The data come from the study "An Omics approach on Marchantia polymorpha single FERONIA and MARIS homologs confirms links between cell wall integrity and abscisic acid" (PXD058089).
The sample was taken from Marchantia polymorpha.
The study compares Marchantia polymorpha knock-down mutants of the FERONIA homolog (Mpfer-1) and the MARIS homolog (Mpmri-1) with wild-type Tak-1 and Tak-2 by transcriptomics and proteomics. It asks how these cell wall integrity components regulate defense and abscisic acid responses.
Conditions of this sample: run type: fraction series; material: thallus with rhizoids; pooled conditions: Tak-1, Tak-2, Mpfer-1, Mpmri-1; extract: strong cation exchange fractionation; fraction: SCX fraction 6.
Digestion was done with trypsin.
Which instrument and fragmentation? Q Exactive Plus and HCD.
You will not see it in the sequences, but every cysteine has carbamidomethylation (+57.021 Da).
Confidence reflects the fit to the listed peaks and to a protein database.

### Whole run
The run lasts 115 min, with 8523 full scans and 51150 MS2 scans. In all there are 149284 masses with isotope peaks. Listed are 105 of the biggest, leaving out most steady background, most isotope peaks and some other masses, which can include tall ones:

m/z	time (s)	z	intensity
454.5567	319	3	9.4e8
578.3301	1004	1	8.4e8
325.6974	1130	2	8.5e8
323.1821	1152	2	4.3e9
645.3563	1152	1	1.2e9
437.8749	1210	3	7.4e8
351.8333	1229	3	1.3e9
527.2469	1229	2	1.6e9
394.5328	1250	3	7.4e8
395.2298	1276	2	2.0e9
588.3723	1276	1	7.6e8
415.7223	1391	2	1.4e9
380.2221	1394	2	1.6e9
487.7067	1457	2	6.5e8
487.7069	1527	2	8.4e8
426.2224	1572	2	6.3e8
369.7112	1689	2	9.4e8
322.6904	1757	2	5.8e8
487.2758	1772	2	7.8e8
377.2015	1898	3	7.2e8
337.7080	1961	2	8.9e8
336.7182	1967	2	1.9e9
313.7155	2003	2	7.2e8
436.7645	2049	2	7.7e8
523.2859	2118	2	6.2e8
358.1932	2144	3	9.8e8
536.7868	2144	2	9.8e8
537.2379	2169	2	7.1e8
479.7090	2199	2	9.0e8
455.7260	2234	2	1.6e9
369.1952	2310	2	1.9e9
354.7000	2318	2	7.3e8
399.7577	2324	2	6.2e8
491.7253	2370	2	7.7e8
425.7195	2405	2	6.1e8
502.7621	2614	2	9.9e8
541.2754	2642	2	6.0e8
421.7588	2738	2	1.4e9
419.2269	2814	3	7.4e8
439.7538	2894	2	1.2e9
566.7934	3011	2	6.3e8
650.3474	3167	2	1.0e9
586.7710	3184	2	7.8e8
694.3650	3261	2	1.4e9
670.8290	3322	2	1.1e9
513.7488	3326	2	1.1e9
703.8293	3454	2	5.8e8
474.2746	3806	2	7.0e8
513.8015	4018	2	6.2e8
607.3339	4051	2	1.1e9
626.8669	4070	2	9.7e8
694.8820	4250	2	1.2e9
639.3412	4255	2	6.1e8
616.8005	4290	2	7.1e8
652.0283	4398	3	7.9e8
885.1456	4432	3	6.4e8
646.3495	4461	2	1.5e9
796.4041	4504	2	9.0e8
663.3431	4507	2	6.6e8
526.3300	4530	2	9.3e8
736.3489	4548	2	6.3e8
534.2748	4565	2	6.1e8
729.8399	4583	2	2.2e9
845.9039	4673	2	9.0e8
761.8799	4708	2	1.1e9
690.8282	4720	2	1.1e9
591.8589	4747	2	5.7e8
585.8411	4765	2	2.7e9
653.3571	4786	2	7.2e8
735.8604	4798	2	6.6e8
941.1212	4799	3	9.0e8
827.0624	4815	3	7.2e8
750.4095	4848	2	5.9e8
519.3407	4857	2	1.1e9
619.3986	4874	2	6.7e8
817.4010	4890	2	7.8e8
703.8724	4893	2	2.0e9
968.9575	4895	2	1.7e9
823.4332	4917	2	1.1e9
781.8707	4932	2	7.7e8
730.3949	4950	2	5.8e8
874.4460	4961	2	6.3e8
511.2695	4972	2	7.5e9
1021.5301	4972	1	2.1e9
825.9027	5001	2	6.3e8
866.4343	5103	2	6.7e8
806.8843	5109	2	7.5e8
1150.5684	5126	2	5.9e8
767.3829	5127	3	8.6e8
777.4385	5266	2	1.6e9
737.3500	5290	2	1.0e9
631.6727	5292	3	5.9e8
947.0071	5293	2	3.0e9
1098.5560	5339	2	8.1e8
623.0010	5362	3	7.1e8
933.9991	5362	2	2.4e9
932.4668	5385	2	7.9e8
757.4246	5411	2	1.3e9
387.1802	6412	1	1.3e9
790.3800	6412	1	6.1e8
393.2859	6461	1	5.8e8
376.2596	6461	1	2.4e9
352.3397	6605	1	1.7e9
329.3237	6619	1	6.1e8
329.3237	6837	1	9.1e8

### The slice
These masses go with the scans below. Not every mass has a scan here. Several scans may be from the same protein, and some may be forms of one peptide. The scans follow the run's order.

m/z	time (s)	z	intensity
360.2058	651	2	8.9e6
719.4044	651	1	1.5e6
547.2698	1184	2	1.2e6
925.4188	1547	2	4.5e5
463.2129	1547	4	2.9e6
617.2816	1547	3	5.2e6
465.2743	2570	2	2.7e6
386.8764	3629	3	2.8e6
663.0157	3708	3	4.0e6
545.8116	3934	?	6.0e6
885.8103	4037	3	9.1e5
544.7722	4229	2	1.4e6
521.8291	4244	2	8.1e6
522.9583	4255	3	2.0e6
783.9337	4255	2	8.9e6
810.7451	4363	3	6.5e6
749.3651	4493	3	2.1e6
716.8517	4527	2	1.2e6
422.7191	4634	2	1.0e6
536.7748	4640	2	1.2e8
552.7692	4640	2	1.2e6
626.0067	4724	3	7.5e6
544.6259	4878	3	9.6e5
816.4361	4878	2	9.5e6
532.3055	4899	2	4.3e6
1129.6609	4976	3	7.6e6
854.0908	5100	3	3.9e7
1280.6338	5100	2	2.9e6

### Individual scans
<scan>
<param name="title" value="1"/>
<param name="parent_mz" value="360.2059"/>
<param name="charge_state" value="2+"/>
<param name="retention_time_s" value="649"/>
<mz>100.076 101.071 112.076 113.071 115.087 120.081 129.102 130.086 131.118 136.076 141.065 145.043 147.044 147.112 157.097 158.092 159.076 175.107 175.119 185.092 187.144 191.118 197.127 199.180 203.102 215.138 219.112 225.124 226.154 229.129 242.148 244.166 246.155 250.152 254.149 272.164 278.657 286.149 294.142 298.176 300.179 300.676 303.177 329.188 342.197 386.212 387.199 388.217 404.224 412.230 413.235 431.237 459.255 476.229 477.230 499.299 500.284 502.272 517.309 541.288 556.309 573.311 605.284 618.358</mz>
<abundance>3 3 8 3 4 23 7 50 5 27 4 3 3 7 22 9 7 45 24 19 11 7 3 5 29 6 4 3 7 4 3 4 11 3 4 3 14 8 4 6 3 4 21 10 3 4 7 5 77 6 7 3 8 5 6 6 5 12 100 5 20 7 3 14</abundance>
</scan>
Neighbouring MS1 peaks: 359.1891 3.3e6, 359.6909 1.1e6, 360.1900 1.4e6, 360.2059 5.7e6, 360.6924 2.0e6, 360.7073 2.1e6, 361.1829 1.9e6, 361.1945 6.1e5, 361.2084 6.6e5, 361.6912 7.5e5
Marked peaks:
175.119,y(1) +R
246.155,y(2) +A
303.177,y(3) +G
404.224,y(4) +T
517.309,y(5) +L
618.358,y(6) +T
203.102,b(2) +TT
158.092,y(1)-NH3
229.129,y(2)-NH3
286.149,y(3)-NH3
386.212,y(4)-H2O
387.199,y(4)-NH3
499.299,y(5)-H2O
500.284,y(5)-NH3
250.152,y(5)-H2O^2
300.676,y(6)-H2O^2
185.092,b(2)-H2O
298.176,b(3)-H2O
175.107,a(2)
141.065,TG-H2O internal
159.076,TG internal
187.144,TL-CO internal
197.127,TL-H2O internal
215.138,TL internal
Likeliest peptide: TTLTGAR
ID confidence: firm

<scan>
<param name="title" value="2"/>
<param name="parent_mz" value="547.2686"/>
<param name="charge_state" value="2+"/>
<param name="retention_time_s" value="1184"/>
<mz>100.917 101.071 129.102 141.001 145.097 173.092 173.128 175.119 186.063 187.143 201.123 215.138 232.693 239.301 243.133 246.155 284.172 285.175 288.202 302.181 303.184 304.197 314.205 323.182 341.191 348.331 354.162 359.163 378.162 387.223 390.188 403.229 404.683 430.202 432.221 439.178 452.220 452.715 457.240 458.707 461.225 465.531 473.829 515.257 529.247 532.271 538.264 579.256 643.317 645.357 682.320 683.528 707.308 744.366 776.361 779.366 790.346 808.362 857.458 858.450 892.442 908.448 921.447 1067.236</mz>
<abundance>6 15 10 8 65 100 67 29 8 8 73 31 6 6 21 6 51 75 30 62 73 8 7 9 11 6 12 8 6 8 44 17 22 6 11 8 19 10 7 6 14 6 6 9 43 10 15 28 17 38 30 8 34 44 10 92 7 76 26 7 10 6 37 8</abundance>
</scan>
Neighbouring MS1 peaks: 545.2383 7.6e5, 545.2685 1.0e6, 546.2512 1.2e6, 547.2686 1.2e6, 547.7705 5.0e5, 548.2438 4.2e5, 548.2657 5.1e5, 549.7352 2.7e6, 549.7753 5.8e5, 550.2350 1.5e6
Marked peaks:
175.119,y(1) +R
246.155,y(2) +A
432.221,y(4) +EG
579.256,y(5) +M[Oxidation]
707.308,y(6) +Q
354.162,y(6)^2
808.362,y(7) +T
404.683,y(7)^2
921.447,y(8) +L
461.225,y(8)^2
173.092,b(2) +TA
387.223,b(4) +LT
515.257,y(5)-CH4SO
643.317,y(6)-CH4SO
744.366,y(7)-CH4SO
790.346,y(7)-H2O
452.220,y(8)-H2O^2
452.715,y(8)-NH3^2
145.097,a(2)
538.264,prec-H2O^2
101.071,imm(Q)
Likeliest peptide: TALTQM[Oxidation]EGAR
ID confidence: firm

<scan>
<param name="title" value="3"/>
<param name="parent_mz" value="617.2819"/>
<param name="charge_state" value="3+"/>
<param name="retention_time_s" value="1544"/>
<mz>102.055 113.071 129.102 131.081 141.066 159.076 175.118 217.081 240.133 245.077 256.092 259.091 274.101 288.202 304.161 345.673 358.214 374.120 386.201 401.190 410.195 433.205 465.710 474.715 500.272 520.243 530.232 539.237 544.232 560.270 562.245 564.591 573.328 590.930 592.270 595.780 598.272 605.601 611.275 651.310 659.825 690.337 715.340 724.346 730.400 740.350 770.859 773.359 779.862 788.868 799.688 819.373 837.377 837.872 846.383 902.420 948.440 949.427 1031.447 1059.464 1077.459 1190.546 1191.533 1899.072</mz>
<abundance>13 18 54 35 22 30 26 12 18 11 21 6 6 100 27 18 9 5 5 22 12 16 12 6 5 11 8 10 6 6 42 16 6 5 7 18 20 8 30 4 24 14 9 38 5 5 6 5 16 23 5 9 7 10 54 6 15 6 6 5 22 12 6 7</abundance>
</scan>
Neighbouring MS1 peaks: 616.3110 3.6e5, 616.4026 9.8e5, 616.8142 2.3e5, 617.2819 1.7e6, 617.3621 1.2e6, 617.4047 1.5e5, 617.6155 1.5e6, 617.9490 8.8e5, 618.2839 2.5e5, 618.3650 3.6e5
Marked peaks:
175.118,y(1) +R
304.161,y(2) +E
433.205,y(3) +E
562.245,y(4) +E
690.337,y(5) +K
345.673,y(5)^2
819.373,y(6) +E
410.195,y(6)^2
474.715,y(7)^2 +E
1077.459,y(8) +E
539.237,y(8)^2
1190.546,y(9) +I
595.780,y(9)^2
659.825,y(10)^2 +K
724.346,y(11)^2 +E
788.868,y(12)^2 +E
846.383,y(13)^2 +D
564.591,y(13)^3
598.272,y(14)^3 +T
159.076,b(2) +GT
274.101,b(3) +D
773.359,b(7)
902.420,b(8) +E
1031.447,b(9) +E
544.232,y(4)-H2O
401.190,y(6)-H2O^2
465.710,y(7)-H2O^2
1059.464,y(8)-H2O
530.232,y(8)-H2O^2
651.310,y(10)-NH3^2
715.340,y(11)-H2O^2
779.862,y(12)-H2O^2
837.377,y(13)-H2O^2
837.872,y(13)-NH3^2
141.066,b(2)-H2O
256.092,b(3)-H2O
131.081,a(2)
611.275,prec-H2O^3
217.081,TD internal
245.077,DE internal
259.091,EE internal
374.120,DEE internal
500.272,EEKI internal
102.055,imm(E)
Likeliest peptide: GTDEEKIEEEKEEER
ID confidence: firm

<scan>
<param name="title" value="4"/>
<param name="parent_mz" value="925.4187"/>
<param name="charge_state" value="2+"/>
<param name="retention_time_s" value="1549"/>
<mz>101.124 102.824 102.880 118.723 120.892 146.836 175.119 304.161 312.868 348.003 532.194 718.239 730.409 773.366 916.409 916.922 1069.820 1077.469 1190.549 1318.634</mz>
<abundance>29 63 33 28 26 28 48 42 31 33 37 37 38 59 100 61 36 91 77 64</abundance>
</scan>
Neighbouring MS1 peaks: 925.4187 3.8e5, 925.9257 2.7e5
Same neutral mass as scan 3, at another charge and at about the same time. Recurring here: that scan's b(7), y(1), y(2), y(8) and y(9).
Marked peaks:
175.119,y(1) +R
304.161,y(2) +E
1077.469,y(8)
1190.549,y(9) +I
532.194,b(5)
773.366,b(7) +KI
916.409,prec-H2O^2
Likeliest peptide: GTDEEKIEEEKEEER
ID confidence: good

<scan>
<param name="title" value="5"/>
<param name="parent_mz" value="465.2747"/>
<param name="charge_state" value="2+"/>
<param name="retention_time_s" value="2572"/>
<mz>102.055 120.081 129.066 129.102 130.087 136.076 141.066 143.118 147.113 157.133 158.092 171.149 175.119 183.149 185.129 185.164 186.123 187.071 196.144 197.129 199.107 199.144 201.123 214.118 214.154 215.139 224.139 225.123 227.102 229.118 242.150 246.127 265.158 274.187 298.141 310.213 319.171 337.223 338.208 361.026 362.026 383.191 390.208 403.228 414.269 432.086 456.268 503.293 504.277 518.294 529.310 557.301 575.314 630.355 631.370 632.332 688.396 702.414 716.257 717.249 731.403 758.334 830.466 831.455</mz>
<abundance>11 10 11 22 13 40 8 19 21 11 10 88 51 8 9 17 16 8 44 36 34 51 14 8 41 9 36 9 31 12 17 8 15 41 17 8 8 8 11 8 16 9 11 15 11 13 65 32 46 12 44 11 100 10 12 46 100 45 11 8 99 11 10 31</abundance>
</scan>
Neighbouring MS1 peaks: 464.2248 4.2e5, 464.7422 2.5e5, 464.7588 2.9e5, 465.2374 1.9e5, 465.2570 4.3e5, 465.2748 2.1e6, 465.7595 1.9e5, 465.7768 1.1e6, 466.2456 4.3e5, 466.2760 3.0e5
Marked peaks:
175.119,y(1) +R
274.187,y(2) +V
403.228,y(3) +E
504.277,y(4) +T
575.314,y(5) +A
688.396,y(6) +I
242.150,b(2) +QL
158.092,y(1)-NH3
557.301,y(5)-H2O
224.139,b(2)-H2O
225.123,b(2)-NH3
337.223,b(3)-H2O
338.208,b(3)-NH3
214.154,a(2)
456.268,prec-H2O^2
102.055,imm(E)
Likeliest peptide: QLIATEVR
ID confidence: firm

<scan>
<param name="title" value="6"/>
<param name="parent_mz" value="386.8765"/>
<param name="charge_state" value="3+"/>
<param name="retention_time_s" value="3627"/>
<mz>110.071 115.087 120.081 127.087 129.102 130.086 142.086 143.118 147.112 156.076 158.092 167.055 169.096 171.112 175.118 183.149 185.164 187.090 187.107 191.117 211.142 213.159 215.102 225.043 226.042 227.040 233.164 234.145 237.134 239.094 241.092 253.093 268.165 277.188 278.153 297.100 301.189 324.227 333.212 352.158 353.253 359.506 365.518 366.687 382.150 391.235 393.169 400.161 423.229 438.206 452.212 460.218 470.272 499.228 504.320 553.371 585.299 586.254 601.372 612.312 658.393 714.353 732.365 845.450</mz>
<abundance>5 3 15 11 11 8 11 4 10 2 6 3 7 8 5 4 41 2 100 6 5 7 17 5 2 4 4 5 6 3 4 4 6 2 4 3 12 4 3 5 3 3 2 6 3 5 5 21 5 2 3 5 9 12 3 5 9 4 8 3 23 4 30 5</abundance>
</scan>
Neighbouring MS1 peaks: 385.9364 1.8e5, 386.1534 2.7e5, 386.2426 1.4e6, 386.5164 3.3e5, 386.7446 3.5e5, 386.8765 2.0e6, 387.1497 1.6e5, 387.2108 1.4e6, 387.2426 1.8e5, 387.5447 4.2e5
Marked peaks:
147.112,y(1) +K
234.145,y(2) +S
333.212,y(3) +V
470.272,y(4) +H
585.299,y(5) +D
732.365,y(6) +F
366.687,y(6)^2
845.450,y(7) +I
423.229,y(7)^2
215.102,b(2) +DV
129.102,y(1)-H2O
130.086,y(1)-NH3
714.353,y(6)-H2O
187.107,a(2)
185.164,VI-CO internal
213.159,VI internal
237.134,HV internal
253.093,DH internal
400.161,FDH internal
499.228,FDHV internal
110.071,imm(H)
120.081,imm(F)
Likeliest peptide: DVVIFDHVSK
ID confidence: firm

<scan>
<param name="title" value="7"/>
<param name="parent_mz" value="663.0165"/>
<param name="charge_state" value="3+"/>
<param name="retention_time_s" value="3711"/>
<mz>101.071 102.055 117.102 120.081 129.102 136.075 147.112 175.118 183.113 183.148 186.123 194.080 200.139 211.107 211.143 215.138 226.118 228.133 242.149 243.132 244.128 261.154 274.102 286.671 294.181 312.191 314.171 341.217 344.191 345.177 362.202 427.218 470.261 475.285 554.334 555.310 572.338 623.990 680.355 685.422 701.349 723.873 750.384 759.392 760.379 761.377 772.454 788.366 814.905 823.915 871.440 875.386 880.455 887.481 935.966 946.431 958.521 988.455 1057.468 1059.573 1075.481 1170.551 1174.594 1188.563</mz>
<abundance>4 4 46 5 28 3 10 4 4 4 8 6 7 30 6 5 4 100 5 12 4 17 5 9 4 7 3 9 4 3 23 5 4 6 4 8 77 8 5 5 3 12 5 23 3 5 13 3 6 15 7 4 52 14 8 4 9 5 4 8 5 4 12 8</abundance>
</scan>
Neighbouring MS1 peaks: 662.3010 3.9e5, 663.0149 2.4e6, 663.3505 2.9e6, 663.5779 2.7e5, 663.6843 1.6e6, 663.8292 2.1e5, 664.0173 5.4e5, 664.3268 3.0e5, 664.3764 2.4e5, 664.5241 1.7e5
Marked peaks:
147.112,y(1) +K
261.154,y(2) +N
362.202,y(3) +T
475.285,y(4) +L
572.338,y(5) +P
286.671,y(5)^2
685.422,y(6) +L
772.454,y(7) +S
887.481,y(8) +D
958.521,y(9) +A
1059.573,y(10) +T
1174.594,y(11) +D
680.355,y(13)^2 +GK
723.873,y(14)^2 +S
759.392,y(15)^2 +A
823.915,y(16)^2 +E
880.455,y(17)^2 +L
228.133,b(2) +VQ
341.217,b(3) +L
470.261,b(4) +E
129.102,y(1)-H2O
244.128,y(2)-NH3
344.191,y(3)-H2O
345.177,y(3)-NH3
554.334,y(5)-H2O
555.310,y(5)-NH3
750.384,y(15)-H2O^2
814.905,y(16)-H2O^2
935.966,y(18)-NH3^2
211.107,b(2)-NH3
200.139,a(2)
183.148,LP-CO internal
186.123,GK internal
211.143,LP internal
215.138,LT internal
242.149,QL internal
243.132,LE internal
274.102,ADS internal
294.181,PLT-H2O internal
312.191,PLT internal
314.171,LEA internal
101.071,imm(Q)
102.055,imm(E)
Likeliest peptide: VQLEASGKDTADSLPLTNK
ID confidence: firm

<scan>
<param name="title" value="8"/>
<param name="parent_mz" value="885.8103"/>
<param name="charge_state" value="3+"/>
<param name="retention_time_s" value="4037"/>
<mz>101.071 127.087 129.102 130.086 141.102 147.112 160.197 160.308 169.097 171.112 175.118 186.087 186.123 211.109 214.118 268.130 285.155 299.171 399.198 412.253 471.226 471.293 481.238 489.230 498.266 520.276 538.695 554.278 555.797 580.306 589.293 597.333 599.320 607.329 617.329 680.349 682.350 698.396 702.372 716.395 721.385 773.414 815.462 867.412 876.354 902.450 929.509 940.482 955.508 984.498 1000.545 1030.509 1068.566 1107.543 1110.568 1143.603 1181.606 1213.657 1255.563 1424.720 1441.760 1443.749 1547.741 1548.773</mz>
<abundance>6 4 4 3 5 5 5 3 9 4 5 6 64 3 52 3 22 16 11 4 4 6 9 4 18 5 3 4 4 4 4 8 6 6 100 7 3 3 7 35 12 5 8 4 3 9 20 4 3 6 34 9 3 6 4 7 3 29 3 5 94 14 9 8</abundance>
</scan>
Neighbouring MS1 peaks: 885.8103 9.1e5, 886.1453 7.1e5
Marked peaks: nothing assigned
Likeliest peptide: no peptide assigned

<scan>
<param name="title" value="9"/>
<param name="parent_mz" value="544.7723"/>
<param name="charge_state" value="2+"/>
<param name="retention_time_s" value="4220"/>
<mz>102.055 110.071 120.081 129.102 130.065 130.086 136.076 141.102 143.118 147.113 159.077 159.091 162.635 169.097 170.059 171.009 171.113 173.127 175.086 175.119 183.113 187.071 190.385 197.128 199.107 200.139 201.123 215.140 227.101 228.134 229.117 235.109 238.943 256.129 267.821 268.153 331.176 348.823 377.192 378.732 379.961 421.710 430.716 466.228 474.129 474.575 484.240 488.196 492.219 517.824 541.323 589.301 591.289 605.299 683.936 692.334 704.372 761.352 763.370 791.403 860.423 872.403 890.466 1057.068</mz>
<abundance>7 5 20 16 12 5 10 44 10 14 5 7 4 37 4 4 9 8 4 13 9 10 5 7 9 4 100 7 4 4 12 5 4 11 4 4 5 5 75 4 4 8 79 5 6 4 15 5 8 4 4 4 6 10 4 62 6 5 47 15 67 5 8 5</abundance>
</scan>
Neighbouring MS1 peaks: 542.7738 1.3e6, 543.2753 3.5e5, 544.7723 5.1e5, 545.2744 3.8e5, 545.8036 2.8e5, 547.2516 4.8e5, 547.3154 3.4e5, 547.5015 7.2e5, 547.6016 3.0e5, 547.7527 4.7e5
Marked peaks:
175.119,y(1) +R
377.192,y(2) +W[Oxidation]
492.219,y(3) +D
605.299,y(4) +I
692.334,y(5) +S
763.370,y(6) +A
860.423,y(7) +P
430.716,y(7)^2
229.117,b(2) +DL
484.240,b(5) +PAS
421.710,y(7)-H2O^2
466.228,b(5)-H2O
201.123,a(2)
141.102,PA-CO internal
159.077,AS internal
169.097,PA internal
256.129,PAS internal
159.091,imm(W)
Likeliest peptide: DLPASIDW[Oxidation]R
ID confidence: good

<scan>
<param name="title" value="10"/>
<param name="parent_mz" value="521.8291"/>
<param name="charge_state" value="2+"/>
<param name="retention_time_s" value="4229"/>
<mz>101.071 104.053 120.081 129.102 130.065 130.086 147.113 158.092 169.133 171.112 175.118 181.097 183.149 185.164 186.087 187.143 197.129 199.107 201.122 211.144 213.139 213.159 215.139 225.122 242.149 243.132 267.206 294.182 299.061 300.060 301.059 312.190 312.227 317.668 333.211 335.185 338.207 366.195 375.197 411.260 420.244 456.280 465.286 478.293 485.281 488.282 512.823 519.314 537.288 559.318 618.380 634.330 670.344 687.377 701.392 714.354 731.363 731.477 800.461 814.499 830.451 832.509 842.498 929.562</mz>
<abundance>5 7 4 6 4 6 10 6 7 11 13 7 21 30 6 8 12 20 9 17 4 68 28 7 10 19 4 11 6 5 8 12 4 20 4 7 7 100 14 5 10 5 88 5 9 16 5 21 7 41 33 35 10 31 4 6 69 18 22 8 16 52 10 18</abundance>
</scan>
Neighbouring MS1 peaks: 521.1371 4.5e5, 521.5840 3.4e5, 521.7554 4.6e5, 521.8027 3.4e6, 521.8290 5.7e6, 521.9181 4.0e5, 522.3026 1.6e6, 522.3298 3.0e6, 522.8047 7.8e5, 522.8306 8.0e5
Marked peaks:
147.113,y(1) +K
333.211,y(3) +SV
420.244,y(4) +S
519.314,y(5) +V
618.380,y(6) +V
832.509,y(8) +TL
929.562,y(9) +P
465.286,y(9)^2
211.144,b(2) +LP
312.190,b(3) +T
129.102,y(1)-H2O
130.086,y(1)-NH3
814.499,y(8)-H2O
456.280,y(9)-H2O^2
294.182,b(3)-H2O
183.149,a(2)
512.823,prec-H2O^2
312.227,LVV internal
411.260,PTLV internal
Likeliest peptide: LPTLVVSSVK
ID confidence: firm

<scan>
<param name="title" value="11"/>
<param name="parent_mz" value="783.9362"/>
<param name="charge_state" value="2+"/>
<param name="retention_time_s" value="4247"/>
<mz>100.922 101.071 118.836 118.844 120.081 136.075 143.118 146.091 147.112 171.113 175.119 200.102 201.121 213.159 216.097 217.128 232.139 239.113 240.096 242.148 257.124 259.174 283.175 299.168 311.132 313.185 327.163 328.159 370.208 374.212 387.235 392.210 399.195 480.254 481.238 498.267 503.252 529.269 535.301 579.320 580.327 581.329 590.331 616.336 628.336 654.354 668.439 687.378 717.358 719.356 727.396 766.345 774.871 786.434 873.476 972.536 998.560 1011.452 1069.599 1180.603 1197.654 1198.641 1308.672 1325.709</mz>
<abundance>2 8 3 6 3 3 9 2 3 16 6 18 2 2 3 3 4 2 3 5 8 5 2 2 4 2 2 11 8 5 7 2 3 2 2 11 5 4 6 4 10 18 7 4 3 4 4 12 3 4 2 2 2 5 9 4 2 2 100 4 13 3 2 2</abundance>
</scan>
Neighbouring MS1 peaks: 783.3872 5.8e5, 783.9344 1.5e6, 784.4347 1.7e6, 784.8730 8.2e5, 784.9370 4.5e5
Marked peaks:
175.119,y(1) +R
232.139,y(2) +G
374.212,y(4) +AA
503.252,y(5) +E
616.336,y(6) +I
687.378,y(7) +A
786.434,y(8) +V
873.476,y(9) +S
972.536,y(10) +V
1069.599,y(11) +P
535.301,y(11)^2
1197.654,y(12) +Q
1325.709,y(13) +Q
171.113,b(2) +AV
242.148,b(3) +A
370.208,b(4) +Q
498.267,b(5) +Q
590.331,y(12)-H2O^2
1308.672,y(13)-NH3
654.354,y(13)-H2O^2
480.254,b(5)-H2O
481.238,b(5)-NH3
143.118,a(2)
200.102,AQ internal
257.124,QQ internal
299.168,VAQ internal
328.159,AQQ internal
101.071,imm(Q)
Likeliest peptide: AVAQQPVSVAIEAAGR
ID confidence: firm

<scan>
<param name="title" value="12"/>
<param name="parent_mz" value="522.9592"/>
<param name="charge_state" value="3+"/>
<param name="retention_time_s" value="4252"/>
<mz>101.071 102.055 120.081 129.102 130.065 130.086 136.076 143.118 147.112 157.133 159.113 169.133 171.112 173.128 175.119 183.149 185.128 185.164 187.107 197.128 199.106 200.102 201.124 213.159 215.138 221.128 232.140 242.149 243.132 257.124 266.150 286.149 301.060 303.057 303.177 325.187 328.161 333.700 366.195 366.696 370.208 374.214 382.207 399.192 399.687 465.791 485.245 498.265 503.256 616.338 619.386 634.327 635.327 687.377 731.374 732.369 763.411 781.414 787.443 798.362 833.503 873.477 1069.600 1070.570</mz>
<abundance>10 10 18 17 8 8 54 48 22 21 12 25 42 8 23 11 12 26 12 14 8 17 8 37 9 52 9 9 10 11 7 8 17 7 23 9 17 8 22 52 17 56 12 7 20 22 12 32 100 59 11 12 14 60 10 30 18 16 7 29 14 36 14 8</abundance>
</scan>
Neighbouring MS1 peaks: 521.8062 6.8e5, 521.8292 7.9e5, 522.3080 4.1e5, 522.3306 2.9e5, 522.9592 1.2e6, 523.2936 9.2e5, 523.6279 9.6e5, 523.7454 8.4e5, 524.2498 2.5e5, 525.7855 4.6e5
Same neutral mass as scan 11, in a different charge state and at about the same time. Shared peaks include that scan's y(1), y(2), y(4), y(5), y(6), y(7), y(9) and y(11).
Marked peaks:
175.119,y(1) +R
232.140,y(2) +G
303.177,y(3) +A
374.214,y(4) +A
503.256,y(5) +E
616.338,y(6) +I
687.377,y(7) +A
873.477,y(9) +SV
1069.600,y(11) +PV
171.112,b(2) +AV
242.149,b(3) +A
370.208,b(4) +Q
498.265,b(5) +Q
781.414,b(8) +PVS
286.149,y(3)-NH3
485.245,y(5)-H2O
763.411,b(8)-H2O
143.118,a(2)
157.133,AI-CO internal
159.113,VS-CO internal
169.133,PV-CO internal
185.128,AI internal
187.107,VS internal
197.128,PV internal
200.102,AQ internal
215.138,IE-CO internal
243.132,IE internal
257.124,QQ internal
325.187,QPV internal
328.161,AQQ internal
101.071,imm(Q)
102.055,imm(E)
Likeliest peptide: AVAQQPVSVAIEAAGR
ID confidence: firm

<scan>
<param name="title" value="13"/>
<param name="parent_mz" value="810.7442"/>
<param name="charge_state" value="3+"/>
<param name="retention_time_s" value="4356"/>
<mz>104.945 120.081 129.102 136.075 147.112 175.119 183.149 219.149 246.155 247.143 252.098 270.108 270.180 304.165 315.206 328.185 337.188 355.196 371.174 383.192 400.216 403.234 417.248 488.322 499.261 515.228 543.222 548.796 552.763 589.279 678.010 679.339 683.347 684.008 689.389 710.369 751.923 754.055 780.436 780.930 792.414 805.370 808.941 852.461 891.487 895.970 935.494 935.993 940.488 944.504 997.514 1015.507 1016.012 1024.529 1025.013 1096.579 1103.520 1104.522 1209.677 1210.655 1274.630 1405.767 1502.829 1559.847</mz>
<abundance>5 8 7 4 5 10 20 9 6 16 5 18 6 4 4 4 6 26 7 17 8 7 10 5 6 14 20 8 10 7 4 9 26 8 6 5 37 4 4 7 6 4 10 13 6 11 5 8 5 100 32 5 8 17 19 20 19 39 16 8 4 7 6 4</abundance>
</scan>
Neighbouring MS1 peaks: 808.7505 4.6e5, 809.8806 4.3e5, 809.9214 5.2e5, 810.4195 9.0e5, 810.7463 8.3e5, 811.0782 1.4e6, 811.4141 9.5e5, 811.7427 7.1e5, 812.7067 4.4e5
Marked peaks:
175.119,y(1) +R
246.155,y(2) +A
689.389,y(7)
940.488,y(10) +GGH
997.514,y(11) +G
499.261,y(11)^2
1096.579,y(12) +V
548.796,y(12)^2
1209.677,y(13) +I
1405.767,y(15) +PV
1502.829,y(16) +P
751.923,y(16)^2
1559.847,y(17) +G
780.436,y(17)^2
808.941,y(18)^2 +G
852.461,y(19)^2 +S
895.970,y(20)^2 +S
944.504,y(21)^2 +P
1024.529,y(22)^2 +C
270.108,b(3) +DGP
383.192,b(4) +I
543.222,b(5) +C
935.494,y(21)-H2O^2
935.993,y(21)-NH3^2
1015.507,y(22)-H2O^2
1016.012,y(22)-NH3^2
252.098,b(3)-H2O
355.196,a(4)
515.228,a(5)
270.180,IVG internal
371.174,PIC internal
Likeliest peptide: DGPICPSSGGPPVIVGGGHSATIAAR
ID confidence: firm

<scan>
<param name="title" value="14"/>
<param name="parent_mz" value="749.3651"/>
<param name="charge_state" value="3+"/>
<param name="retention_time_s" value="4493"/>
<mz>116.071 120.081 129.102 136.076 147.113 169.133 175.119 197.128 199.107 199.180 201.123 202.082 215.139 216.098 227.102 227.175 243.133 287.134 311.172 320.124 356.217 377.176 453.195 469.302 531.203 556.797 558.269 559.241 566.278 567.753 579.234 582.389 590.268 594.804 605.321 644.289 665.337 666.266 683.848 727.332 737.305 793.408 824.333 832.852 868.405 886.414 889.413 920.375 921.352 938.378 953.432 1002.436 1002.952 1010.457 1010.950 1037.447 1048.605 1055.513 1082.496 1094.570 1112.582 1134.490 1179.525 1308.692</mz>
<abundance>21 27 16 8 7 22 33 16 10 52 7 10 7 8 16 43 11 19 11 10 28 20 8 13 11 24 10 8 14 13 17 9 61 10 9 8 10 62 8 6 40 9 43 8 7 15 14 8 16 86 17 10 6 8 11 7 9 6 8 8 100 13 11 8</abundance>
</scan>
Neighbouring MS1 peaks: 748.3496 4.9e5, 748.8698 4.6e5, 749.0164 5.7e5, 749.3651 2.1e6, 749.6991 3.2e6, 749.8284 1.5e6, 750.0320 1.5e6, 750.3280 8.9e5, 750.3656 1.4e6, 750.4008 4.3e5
Marked peaks:
175.119,y(1) +R
377.176,y(3) +SD
579.234,y(5) +SD
666.266,y(6) +S
737.305,y(7) +A
824.333,y(8) +S
938.378,y(9) +N
1037.447,y(10) +V
1134.490,y(11) +P
567.753,y(11)^2
832.852,y(16)^2
1010.457,y(19)^2 +ELL
227.175,b(2) +IL
356.217,b(3) +E
469.302,b(4) +L
582.389,b(5) +L
1112.582,b(10)
556.797,b(10)^2
605.321,b(11)^2 +P
1308.692,b(12) +V
920.375,y(9)-H2O
921.352,y(9)-NH3
559.241,y(11)-NH3^2
1094.570,b(10)-H2O
199.180,a(2)
169.133,PV-CO internal
197.128,PV internal
202.082,NS internal
215.139,LE-CO internal
243.133,LE internal
311.172,PVN internal
Likeliest peptide: ILELLKDDGDPVNSASSDSDR
ID confidence: firm

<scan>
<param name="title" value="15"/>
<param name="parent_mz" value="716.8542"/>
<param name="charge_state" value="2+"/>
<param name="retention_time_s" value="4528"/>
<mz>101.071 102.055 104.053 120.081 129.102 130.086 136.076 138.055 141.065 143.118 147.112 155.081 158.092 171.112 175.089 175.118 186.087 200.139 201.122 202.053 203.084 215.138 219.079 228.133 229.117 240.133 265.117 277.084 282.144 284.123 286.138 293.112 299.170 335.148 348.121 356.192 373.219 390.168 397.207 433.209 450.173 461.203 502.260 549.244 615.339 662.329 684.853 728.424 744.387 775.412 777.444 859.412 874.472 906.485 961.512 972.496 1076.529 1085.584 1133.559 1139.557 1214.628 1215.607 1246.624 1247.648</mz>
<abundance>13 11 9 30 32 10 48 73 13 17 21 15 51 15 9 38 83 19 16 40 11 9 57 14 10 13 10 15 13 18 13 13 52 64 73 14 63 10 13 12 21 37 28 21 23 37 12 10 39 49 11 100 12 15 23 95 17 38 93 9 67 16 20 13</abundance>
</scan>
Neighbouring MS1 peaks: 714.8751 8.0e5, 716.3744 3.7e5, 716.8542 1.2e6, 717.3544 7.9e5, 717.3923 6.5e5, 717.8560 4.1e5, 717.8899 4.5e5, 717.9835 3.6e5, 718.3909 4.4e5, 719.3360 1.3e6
Marked peaks:
175.118,y(1) +R
373.219,y(3) +PT
502.260,y(4) +E
615.339,y(5) +L
744.387,y(6) +E
859.412,y(7) +D
972.496,y(8) +I
1085.584,y(9) +L
1214.628,y(10) +E
219.079,b(2) +AM[Oxidation]
348.121,b(3) +E
461.203,b(4) +L
158.092,y(1)-NH3
356.192,y(3)-NH3
155.081,b(2)-CH4SO
284.123,b(3)-CH4SO
397.207,b(4)-CH4SO
433.209,a(4)
684.853,prec-CH4SO^2
390.168,M[Oxidation]EL internal
102.055,imm(E)
104.053,imm(M)
Likeliest peptide: AM[Oxidation]ELIDELEPTR
ID confidence: firm
Likely co-fragmented peptide: NAIGDSVILVDCR, charge 2, m/z 716.37; its peaks: b(2) 186.087, b(3) 299.170, y(2) 335.148, y(3) 450.173, y(4) 549.244, y(5) 662.329, y(6) 775.412, y(8) 961.512, y(10) 1133.559

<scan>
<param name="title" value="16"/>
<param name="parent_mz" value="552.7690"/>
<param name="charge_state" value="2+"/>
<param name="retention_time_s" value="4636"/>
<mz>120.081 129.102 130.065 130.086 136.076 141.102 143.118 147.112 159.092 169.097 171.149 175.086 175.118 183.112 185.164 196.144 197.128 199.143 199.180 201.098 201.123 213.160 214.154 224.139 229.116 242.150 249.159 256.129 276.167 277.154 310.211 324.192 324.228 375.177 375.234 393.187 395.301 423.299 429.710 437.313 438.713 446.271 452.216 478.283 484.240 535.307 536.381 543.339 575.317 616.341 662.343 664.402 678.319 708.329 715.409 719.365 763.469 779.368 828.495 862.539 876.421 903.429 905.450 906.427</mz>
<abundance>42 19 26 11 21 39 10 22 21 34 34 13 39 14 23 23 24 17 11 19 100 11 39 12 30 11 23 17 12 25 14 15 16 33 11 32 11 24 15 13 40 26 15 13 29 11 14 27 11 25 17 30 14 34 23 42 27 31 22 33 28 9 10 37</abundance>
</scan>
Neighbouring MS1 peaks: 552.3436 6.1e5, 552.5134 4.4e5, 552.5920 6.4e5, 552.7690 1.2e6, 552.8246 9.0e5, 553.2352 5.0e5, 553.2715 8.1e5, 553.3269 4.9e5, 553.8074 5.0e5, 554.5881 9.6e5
Against scan 9, this peptide measures about 15.99 Da heavier. Shared peaks include that scan's b(2), b(5) and y(1). Moved by the same mass, divided by the ion's charge: scan 9's y(2) to 393.187, y(5) to 708.329, y(6) to 779.368, y(7) to 876.421, y(7)^2 to 438.713.
Marked peaks:
175.118,y(1) +R
393.187,y(2) +W[Dioxidation]
708.329,y(5) +SID
779.368,y(6) +A
876.421,y(7) +P
438.713,y(7)^2
229.116,b(2) +DL
484.240,b(5) +PAS
375.177,y(2)-H2O
429.710,y(7)-H2O^2
201.123,a(2)
256.129,PAS internal
159.092,imm(W)
Likeliest peptide: DLPASIDW[Dioxidation]R
ID confidence: good

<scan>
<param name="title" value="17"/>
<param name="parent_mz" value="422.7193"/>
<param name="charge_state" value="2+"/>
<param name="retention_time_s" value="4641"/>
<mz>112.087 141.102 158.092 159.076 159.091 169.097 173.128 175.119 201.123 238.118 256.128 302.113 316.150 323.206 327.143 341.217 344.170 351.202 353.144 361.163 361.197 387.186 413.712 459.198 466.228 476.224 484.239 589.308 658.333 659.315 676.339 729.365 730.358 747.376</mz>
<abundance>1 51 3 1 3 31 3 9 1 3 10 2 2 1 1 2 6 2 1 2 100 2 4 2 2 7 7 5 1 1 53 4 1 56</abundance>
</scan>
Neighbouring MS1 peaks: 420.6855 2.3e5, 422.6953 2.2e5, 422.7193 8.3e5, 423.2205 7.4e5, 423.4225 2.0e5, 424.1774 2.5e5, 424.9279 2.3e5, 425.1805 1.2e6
Marked peaks:
175.119,y(1) +R
361.197,y(2) +W
476.224,y(3) +D
589.308,y(4) +I
676.339,y(5) +S
747.376,y(6) +A
169.097,b(2) +PA
256.128,b(3) +S
484.239,b(5) +ID
158.092,y(1)-NH3
344.170,y(2)-NH3
459.198,y(3)-NH3
658.333,y(5)-H2O
659.315,y(5)-NH3
729.365,y(6)-H2O
238.118,b(3)-H2O
351.202,b(4)-H2O
466.228,b(5)-H2O
141.102,a(2)
413.712,prec-H2O^2
159.076,AS internal
173.128,SI-CO internal
201.123,SI internal
302.113,DW internal
316.150,SID internal
387.186,ASID internal
112.087,imm(R-NH3)
159.091,imm(W)
Likeliest peptide: PASIDWR
ID confidence: firm

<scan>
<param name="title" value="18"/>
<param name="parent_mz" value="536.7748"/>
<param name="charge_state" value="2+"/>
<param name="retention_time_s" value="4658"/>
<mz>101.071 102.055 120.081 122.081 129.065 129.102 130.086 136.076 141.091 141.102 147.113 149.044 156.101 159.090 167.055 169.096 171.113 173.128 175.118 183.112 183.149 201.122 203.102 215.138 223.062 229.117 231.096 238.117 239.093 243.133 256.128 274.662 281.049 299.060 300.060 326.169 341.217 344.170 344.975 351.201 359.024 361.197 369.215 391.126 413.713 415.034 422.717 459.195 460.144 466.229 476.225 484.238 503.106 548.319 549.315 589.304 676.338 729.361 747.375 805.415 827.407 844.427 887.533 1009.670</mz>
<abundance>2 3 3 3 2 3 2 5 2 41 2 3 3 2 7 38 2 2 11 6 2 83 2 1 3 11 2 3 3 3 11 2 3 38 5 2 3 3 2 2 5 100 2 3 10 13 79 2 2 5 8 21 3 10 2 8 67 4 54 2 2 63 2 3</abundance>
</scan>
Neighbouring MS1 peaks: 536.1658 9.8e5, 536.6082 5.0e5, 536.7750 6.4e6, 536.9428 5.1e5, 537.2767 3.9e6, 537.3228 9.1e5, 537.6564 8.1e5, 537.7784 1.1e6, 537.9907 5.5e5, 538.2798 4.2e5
Compared with scan 9, the neutral mass is about 15.99 Da lighter. Shared peaks include that scan's b(2), b(5) and y(1). Moved by the same mass: that scan's y(2) to 361.197, y(3) to 476.225, y(4) to 589.304, y(5) to 676.338, y(6) to 747.375.
Marked peaks:
175.118,y(1) +R
361.197,y(2) +W
476.225,y(3) +D
589.304,y(4) +I
676.338,y(5) +S
747.375,y(6) +A
844.427,y(7) +P
422.717,y(7)^2
229.117,b(2) +DL
326.169,b(3) +P
484.238,b(5) +AS
344.170,y(2)-NH3
459.195,y(3)-NH3
729.361,y(6)-H2O
827.407,y(7)-NH3
413.713,y(7)-H2O^2
466.229,b(5)-H2O
201.122,a(2)
141.102,PA-CO internal
169.096,PA internal
238.117,PAS-H2O internal
256.128,PAS internal
159.090,imm(W)
Likeliest peptide: DLPASIDWR
ID confidence: firm

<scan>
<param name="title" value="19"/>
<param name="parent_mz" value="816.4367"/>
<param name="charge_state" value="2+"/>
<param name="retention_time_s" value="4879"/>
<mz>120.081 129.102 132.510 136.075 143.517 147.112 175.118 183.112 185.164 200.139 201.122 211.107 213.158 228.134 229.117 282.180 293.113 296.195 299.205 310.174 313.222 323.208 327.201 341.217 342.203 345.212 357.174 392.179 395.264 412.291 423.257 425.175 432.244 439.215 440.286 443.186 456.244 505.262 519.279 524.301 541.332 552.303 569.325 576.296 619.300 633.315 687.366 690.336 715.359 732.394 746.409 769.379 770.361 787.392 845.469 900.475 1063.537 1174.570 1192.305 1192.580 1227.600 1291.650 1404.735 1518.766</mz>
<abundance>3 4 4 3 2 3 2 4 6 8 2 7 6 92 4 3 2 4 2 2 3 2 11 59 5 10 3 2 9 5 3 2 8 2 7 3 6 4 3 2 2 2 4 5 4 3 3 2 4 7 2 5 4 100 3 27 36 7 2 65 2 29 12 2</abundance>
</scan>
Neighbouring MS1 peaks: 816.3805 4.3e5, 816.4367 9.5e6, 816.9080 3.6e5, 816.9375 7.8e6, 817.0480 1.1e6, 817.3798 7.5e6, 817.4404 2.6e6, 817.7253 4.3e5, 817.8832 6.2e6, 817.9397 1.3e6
Marked peaks:
147.112,y(1) +K
345.212,y(3) +PT
432.244,y(4) +S
519.279,y(5) +S
576.296,y(6) +G
690.336,y(7) +N
787.392,y(8) +P
900.475,y(9) +L
1063.537,y(10) +Y
1192.580,y(11) +E
1291.650,y(12) +V
1404.735,y(13) +L
1518.766,y(14) +N
228.134,b(2) +IN
341.217,b(3) +L
440.286,b(4) +V
569.325,b(5) +E
732.394,b(6) +Y
845.469,b(7) +L
129.102,y(1)-H2O
327.201,y(3)-H2O
769.379,y(8)-H2O
770.361,y(8)-NH3
1174.570,y(11)-H2O
211.107,b(2)-NH3
323.208,b(3)-H2O
423.257,b(4)-NH3
552.303,b(5)-NH3
715.359,b(6)-NH3
200.139,a(2)
313.222,a(3)
412.291,a(4)
541.332,a(5)
185.164,LV-CO internal
201.122,VE-CO internal
213.158,LV internal
229.117,VE internal
293.113,EY internal
342.203,LVE internal
392.179,VEY internal
443.186,PNGSS internal
456.244,NLVE internal
505.262,LVEY internal
136.075,imm(Y)
Likeliest peptide: INLVEYLPNGSSPTK
ID confidence: firm

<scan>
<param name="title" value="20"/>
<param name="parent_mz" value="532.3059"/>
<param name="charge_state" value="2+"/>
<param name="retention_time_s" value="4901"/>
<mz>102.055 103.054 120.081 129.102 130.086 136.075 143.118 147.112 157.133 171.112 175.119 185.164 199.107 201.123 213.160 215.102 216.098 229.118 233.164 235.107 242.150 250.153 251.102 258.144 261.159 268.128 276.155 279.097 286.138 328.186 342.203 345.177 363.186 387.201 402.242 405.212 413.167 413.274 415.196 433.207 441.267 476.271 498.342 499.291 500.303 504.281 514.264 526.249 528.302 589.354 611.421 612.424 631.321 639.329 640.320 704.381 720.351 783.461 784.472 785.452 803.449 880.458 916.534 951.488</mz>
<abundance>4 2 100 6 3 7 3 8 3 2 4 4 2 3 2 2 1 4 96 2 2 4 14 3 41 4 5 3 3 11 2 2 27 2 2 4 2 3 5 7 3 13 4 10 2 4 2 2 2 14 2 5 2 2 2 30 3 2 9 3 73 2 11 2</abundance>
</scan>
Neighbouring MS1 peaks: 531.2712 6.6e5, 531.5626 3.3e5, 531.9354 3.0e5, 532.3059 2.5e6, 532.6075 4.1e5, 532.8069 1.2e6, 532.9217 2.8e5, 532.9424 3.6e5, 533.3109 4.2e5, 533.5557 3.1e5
Marked peaks:
147.112,y(1) +K
276.155,y(2) +E
363.186,y(3) +S
476.271,y(4) +I
589.354,y(5) +I
704.381,y(6) +D
803.449,y(7) +V
916.534,y(8) +L
261.159,b(2) +FL
129.102,y(1)-H2O
130.086,y(1)-NH3
258.144,y(2)-H2O
345.177,y(3)-H2O
233.164,a(2)
185.164,LV-CO internal
201.123,IS internal
213.160,LV internal
215.102,VD internal
229.118,DI internal
328.186,LVD internal
342.203,DII internal
441.267,LVDI internal
102.055,imm(E)
120.081,imm(F)
Likeliest peptide: FLVDIISEK
ID confidence: firm

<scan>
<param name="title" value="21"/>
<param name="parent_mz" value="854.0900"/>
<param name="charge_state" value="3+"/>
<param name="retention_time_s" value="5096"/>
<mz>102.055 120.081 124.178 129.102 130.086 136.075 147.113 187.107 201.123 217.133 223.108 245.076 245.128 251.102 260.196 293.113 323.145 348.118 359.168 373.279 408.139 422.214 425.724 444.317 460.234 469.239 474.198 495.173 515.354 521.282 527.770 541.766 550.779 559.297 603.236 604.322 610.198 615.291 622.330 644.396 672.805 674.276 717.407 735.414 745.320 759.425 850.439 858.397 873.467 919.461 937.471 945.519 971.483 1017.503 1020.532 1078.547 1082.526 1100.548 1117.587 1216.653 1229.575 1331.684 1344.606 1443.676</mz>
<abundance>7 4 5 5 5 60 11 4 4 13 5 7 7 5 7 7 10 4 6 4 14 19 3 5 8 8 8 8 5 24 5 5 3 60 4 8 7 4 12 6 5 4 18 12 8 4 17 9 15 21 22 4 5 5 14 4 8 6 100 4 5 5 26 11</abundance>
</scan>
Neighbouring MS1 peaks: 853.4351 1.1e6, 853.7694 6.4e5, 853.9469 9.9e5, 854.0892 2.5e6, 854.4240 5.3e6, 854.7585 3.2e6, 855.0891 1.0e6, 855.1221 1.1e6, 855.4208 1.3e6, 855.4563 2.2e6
Marked peaks:
147.113,y(1) +K
260.196,y(2) +L
373.279,y(3) +L
444.317,y(4) +A
515.354,y(5) +A
644.396,y(6) +E
759.425,y(7) +D
873.467,y(8) +N
1020.532,y(9) +F
1117.587,y(10) +P
559.297,y(10)^2
1216.653,y(11) +V
1331.684,y(12) +D
323.145,b(3) +NAH
422.214,b(4) +V
521.282,b(5) +V
622.330,b(6) +T
735.414,b(7) +I
850.439,b(8) +D
425.724,b(8)^2
937.471,b(9) +S
469.239,b(9)^2
1229.575,b(11) +YE
615.291,b(11)^2
1344.606,b(12) +D
672.805,b(12)^2
1443.676,b(13) +V
129.102,y(1)-H2O
130.086,y(1)-NH3
604.322,b(6)-H2O
717.407,b(7)-H2O
919.461,b(9)-H2O
460.234,b(9)-H2O^2
1082.526,b(10)-H2O
541.766,b(10)-H2O^2
201.123,VT internal
217.133,PF-CO internal
223.108,SY-CO internal
245.076,ED internal
245.128,PF internal
251.102,SY internal
293.113,YE internal
359.168,PFN internal
408.139,YED internal
474.198,PFND internal
495.173,DSYE internal
603.236,PFNDE internal
674.276,PFNDEA internal
102.055,imm(E)
120.081,imm(F)
136.075,imm(Y)
Likeliest peptide: NAHVVTIDSYEDVPFNDEAALLK
ID confidence: firm

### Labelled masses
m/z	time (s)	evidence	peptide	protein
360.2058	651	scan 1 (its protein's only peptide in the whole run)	TTLTGAR	Cytochrome b561 and DOMON domain-containing protein (A0A176VJ91) (rests on one peptide)
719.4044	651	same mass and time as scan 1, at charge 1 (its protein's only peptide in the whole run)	TTLTGAR	Cytochrome b561 and DOMON domain-containing protein (A0A176VJ91) (rests on one peptide)
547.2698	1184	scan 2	TALTQM[Oxidation]EGAR	AB hydrolase-1 domain-containing protein (A0A176VLS5)
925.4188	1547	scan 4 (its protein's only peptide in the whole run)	GTDEEKIEEEKEEER	Rieske domain-containing protein (A0A176VKD8) (rests on one peptide)
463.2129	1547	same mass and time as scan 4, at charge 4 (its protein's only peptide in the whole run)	GTDEEKIEEEKEEER	Rieske domain-containing protein (A0A176VKD8) (rests on one peptide)
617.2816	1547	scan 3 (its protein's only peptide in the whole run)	GTDEEKIEEEKEEER	Rieske domain-containing protein (A0A176VKD8) (rests on one peptide)
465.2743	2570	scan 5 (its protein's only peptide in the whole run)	QLIATEVR	Prokaryotic-type class I peptide chain release factors domain-containing protein (A0A176VLJ5) (rests on one peptide)
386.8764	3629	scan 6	DVVIFDHVSK	anthranilate synthase (A0A2R6XB18)
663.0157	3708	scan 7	VQLEASGKDTADSLPLTNK	anthranilate synthase (A0A2R6XB18)
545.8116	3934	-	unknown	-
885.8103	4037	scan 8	unknown	-
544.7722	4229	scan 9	DLPASIDW[Oxidation]R	Granulins domain-containing protein (A0A176W807)
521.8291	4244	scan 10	LPTLVVSSVK	AB hydrolase-1 domain-containing protein (A0A176VLS5)
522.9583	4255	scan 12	AVAQQPVSVAIEAAGR	Granulins domain-containing protein (A0A176W807)
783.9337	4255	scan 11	AVAQQPVSVAIEAAGR	Granulins domain-containing protein (A0A176W807)
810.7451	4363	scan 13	DGPICPSSGGPPVIVGGGHSATIAAR	AB hydrolase-1 domain-containing protein (A0A176VLS5)
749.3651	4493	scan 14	ILELLKDDGDPVNSASSDSDR	a variant or close relative of anthranilate synthase (A0A2R6XB18)
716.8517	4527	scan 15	AM[Oxidation]ELIDELEPTR	anthranilate synthase (A0A2R6XB18)
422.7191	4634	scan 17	PASIDWR	Granulins domain-containing protein (A0A176W807)
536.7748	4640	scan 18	DLPASIDWR	Granulins domain-containing protein (A0A176W807)
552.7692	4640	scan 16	DLPASIDW[Dioxidation]R	Granulins domain-containing protein (A0A176W807)
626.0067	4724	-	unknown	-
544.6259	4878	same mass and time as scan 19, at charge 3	INLVEYLPNGSSPTK	AB hydrolase-1 domain-containing protein (A0A176VLS5)
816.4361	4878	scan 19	INLVEYLPNGSSPTK	AB hydrolase-1 domain-containing protein (A0A176VLS5)
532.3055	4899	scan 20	FLVDIISEK	AB hydrolase-1 domain-containing protein (A0A176VLS5)
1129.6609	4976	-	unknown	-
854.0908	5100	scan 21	NAHVVTIDSYEDVPFNDEAALLK	Granulins domain-containing protein (A0A176W807)
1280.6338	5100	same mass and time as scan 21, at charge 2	NAHVVTIDSYEDVPFNDEAALLK	Granulins domain-containing protein (A0A176W807)

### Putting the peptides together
- Scans 2, 10, 13, 19 and 20: 5 peptides of AB hydrolase-1 domain-containing protein (AXG93_3988s1140, A0A176VLS5). These scans cover residues 111-125, 185-219, 307-316 and 347-356 of its 406 residues.
- Scans 6, 7, 14 and 15: 4 peptides of anthranilate synthase (MARPO_0025s0009, A0A2R6XB18) or of its close relatives.
- Scans 9, 11, 12, 16, 17, 18 and 21: 4 peptides of Granulins domain-containing protein (AXG93_223s1220, A0A176W807). These scans cover residues 168-176 and 271-309 of its 502 residues.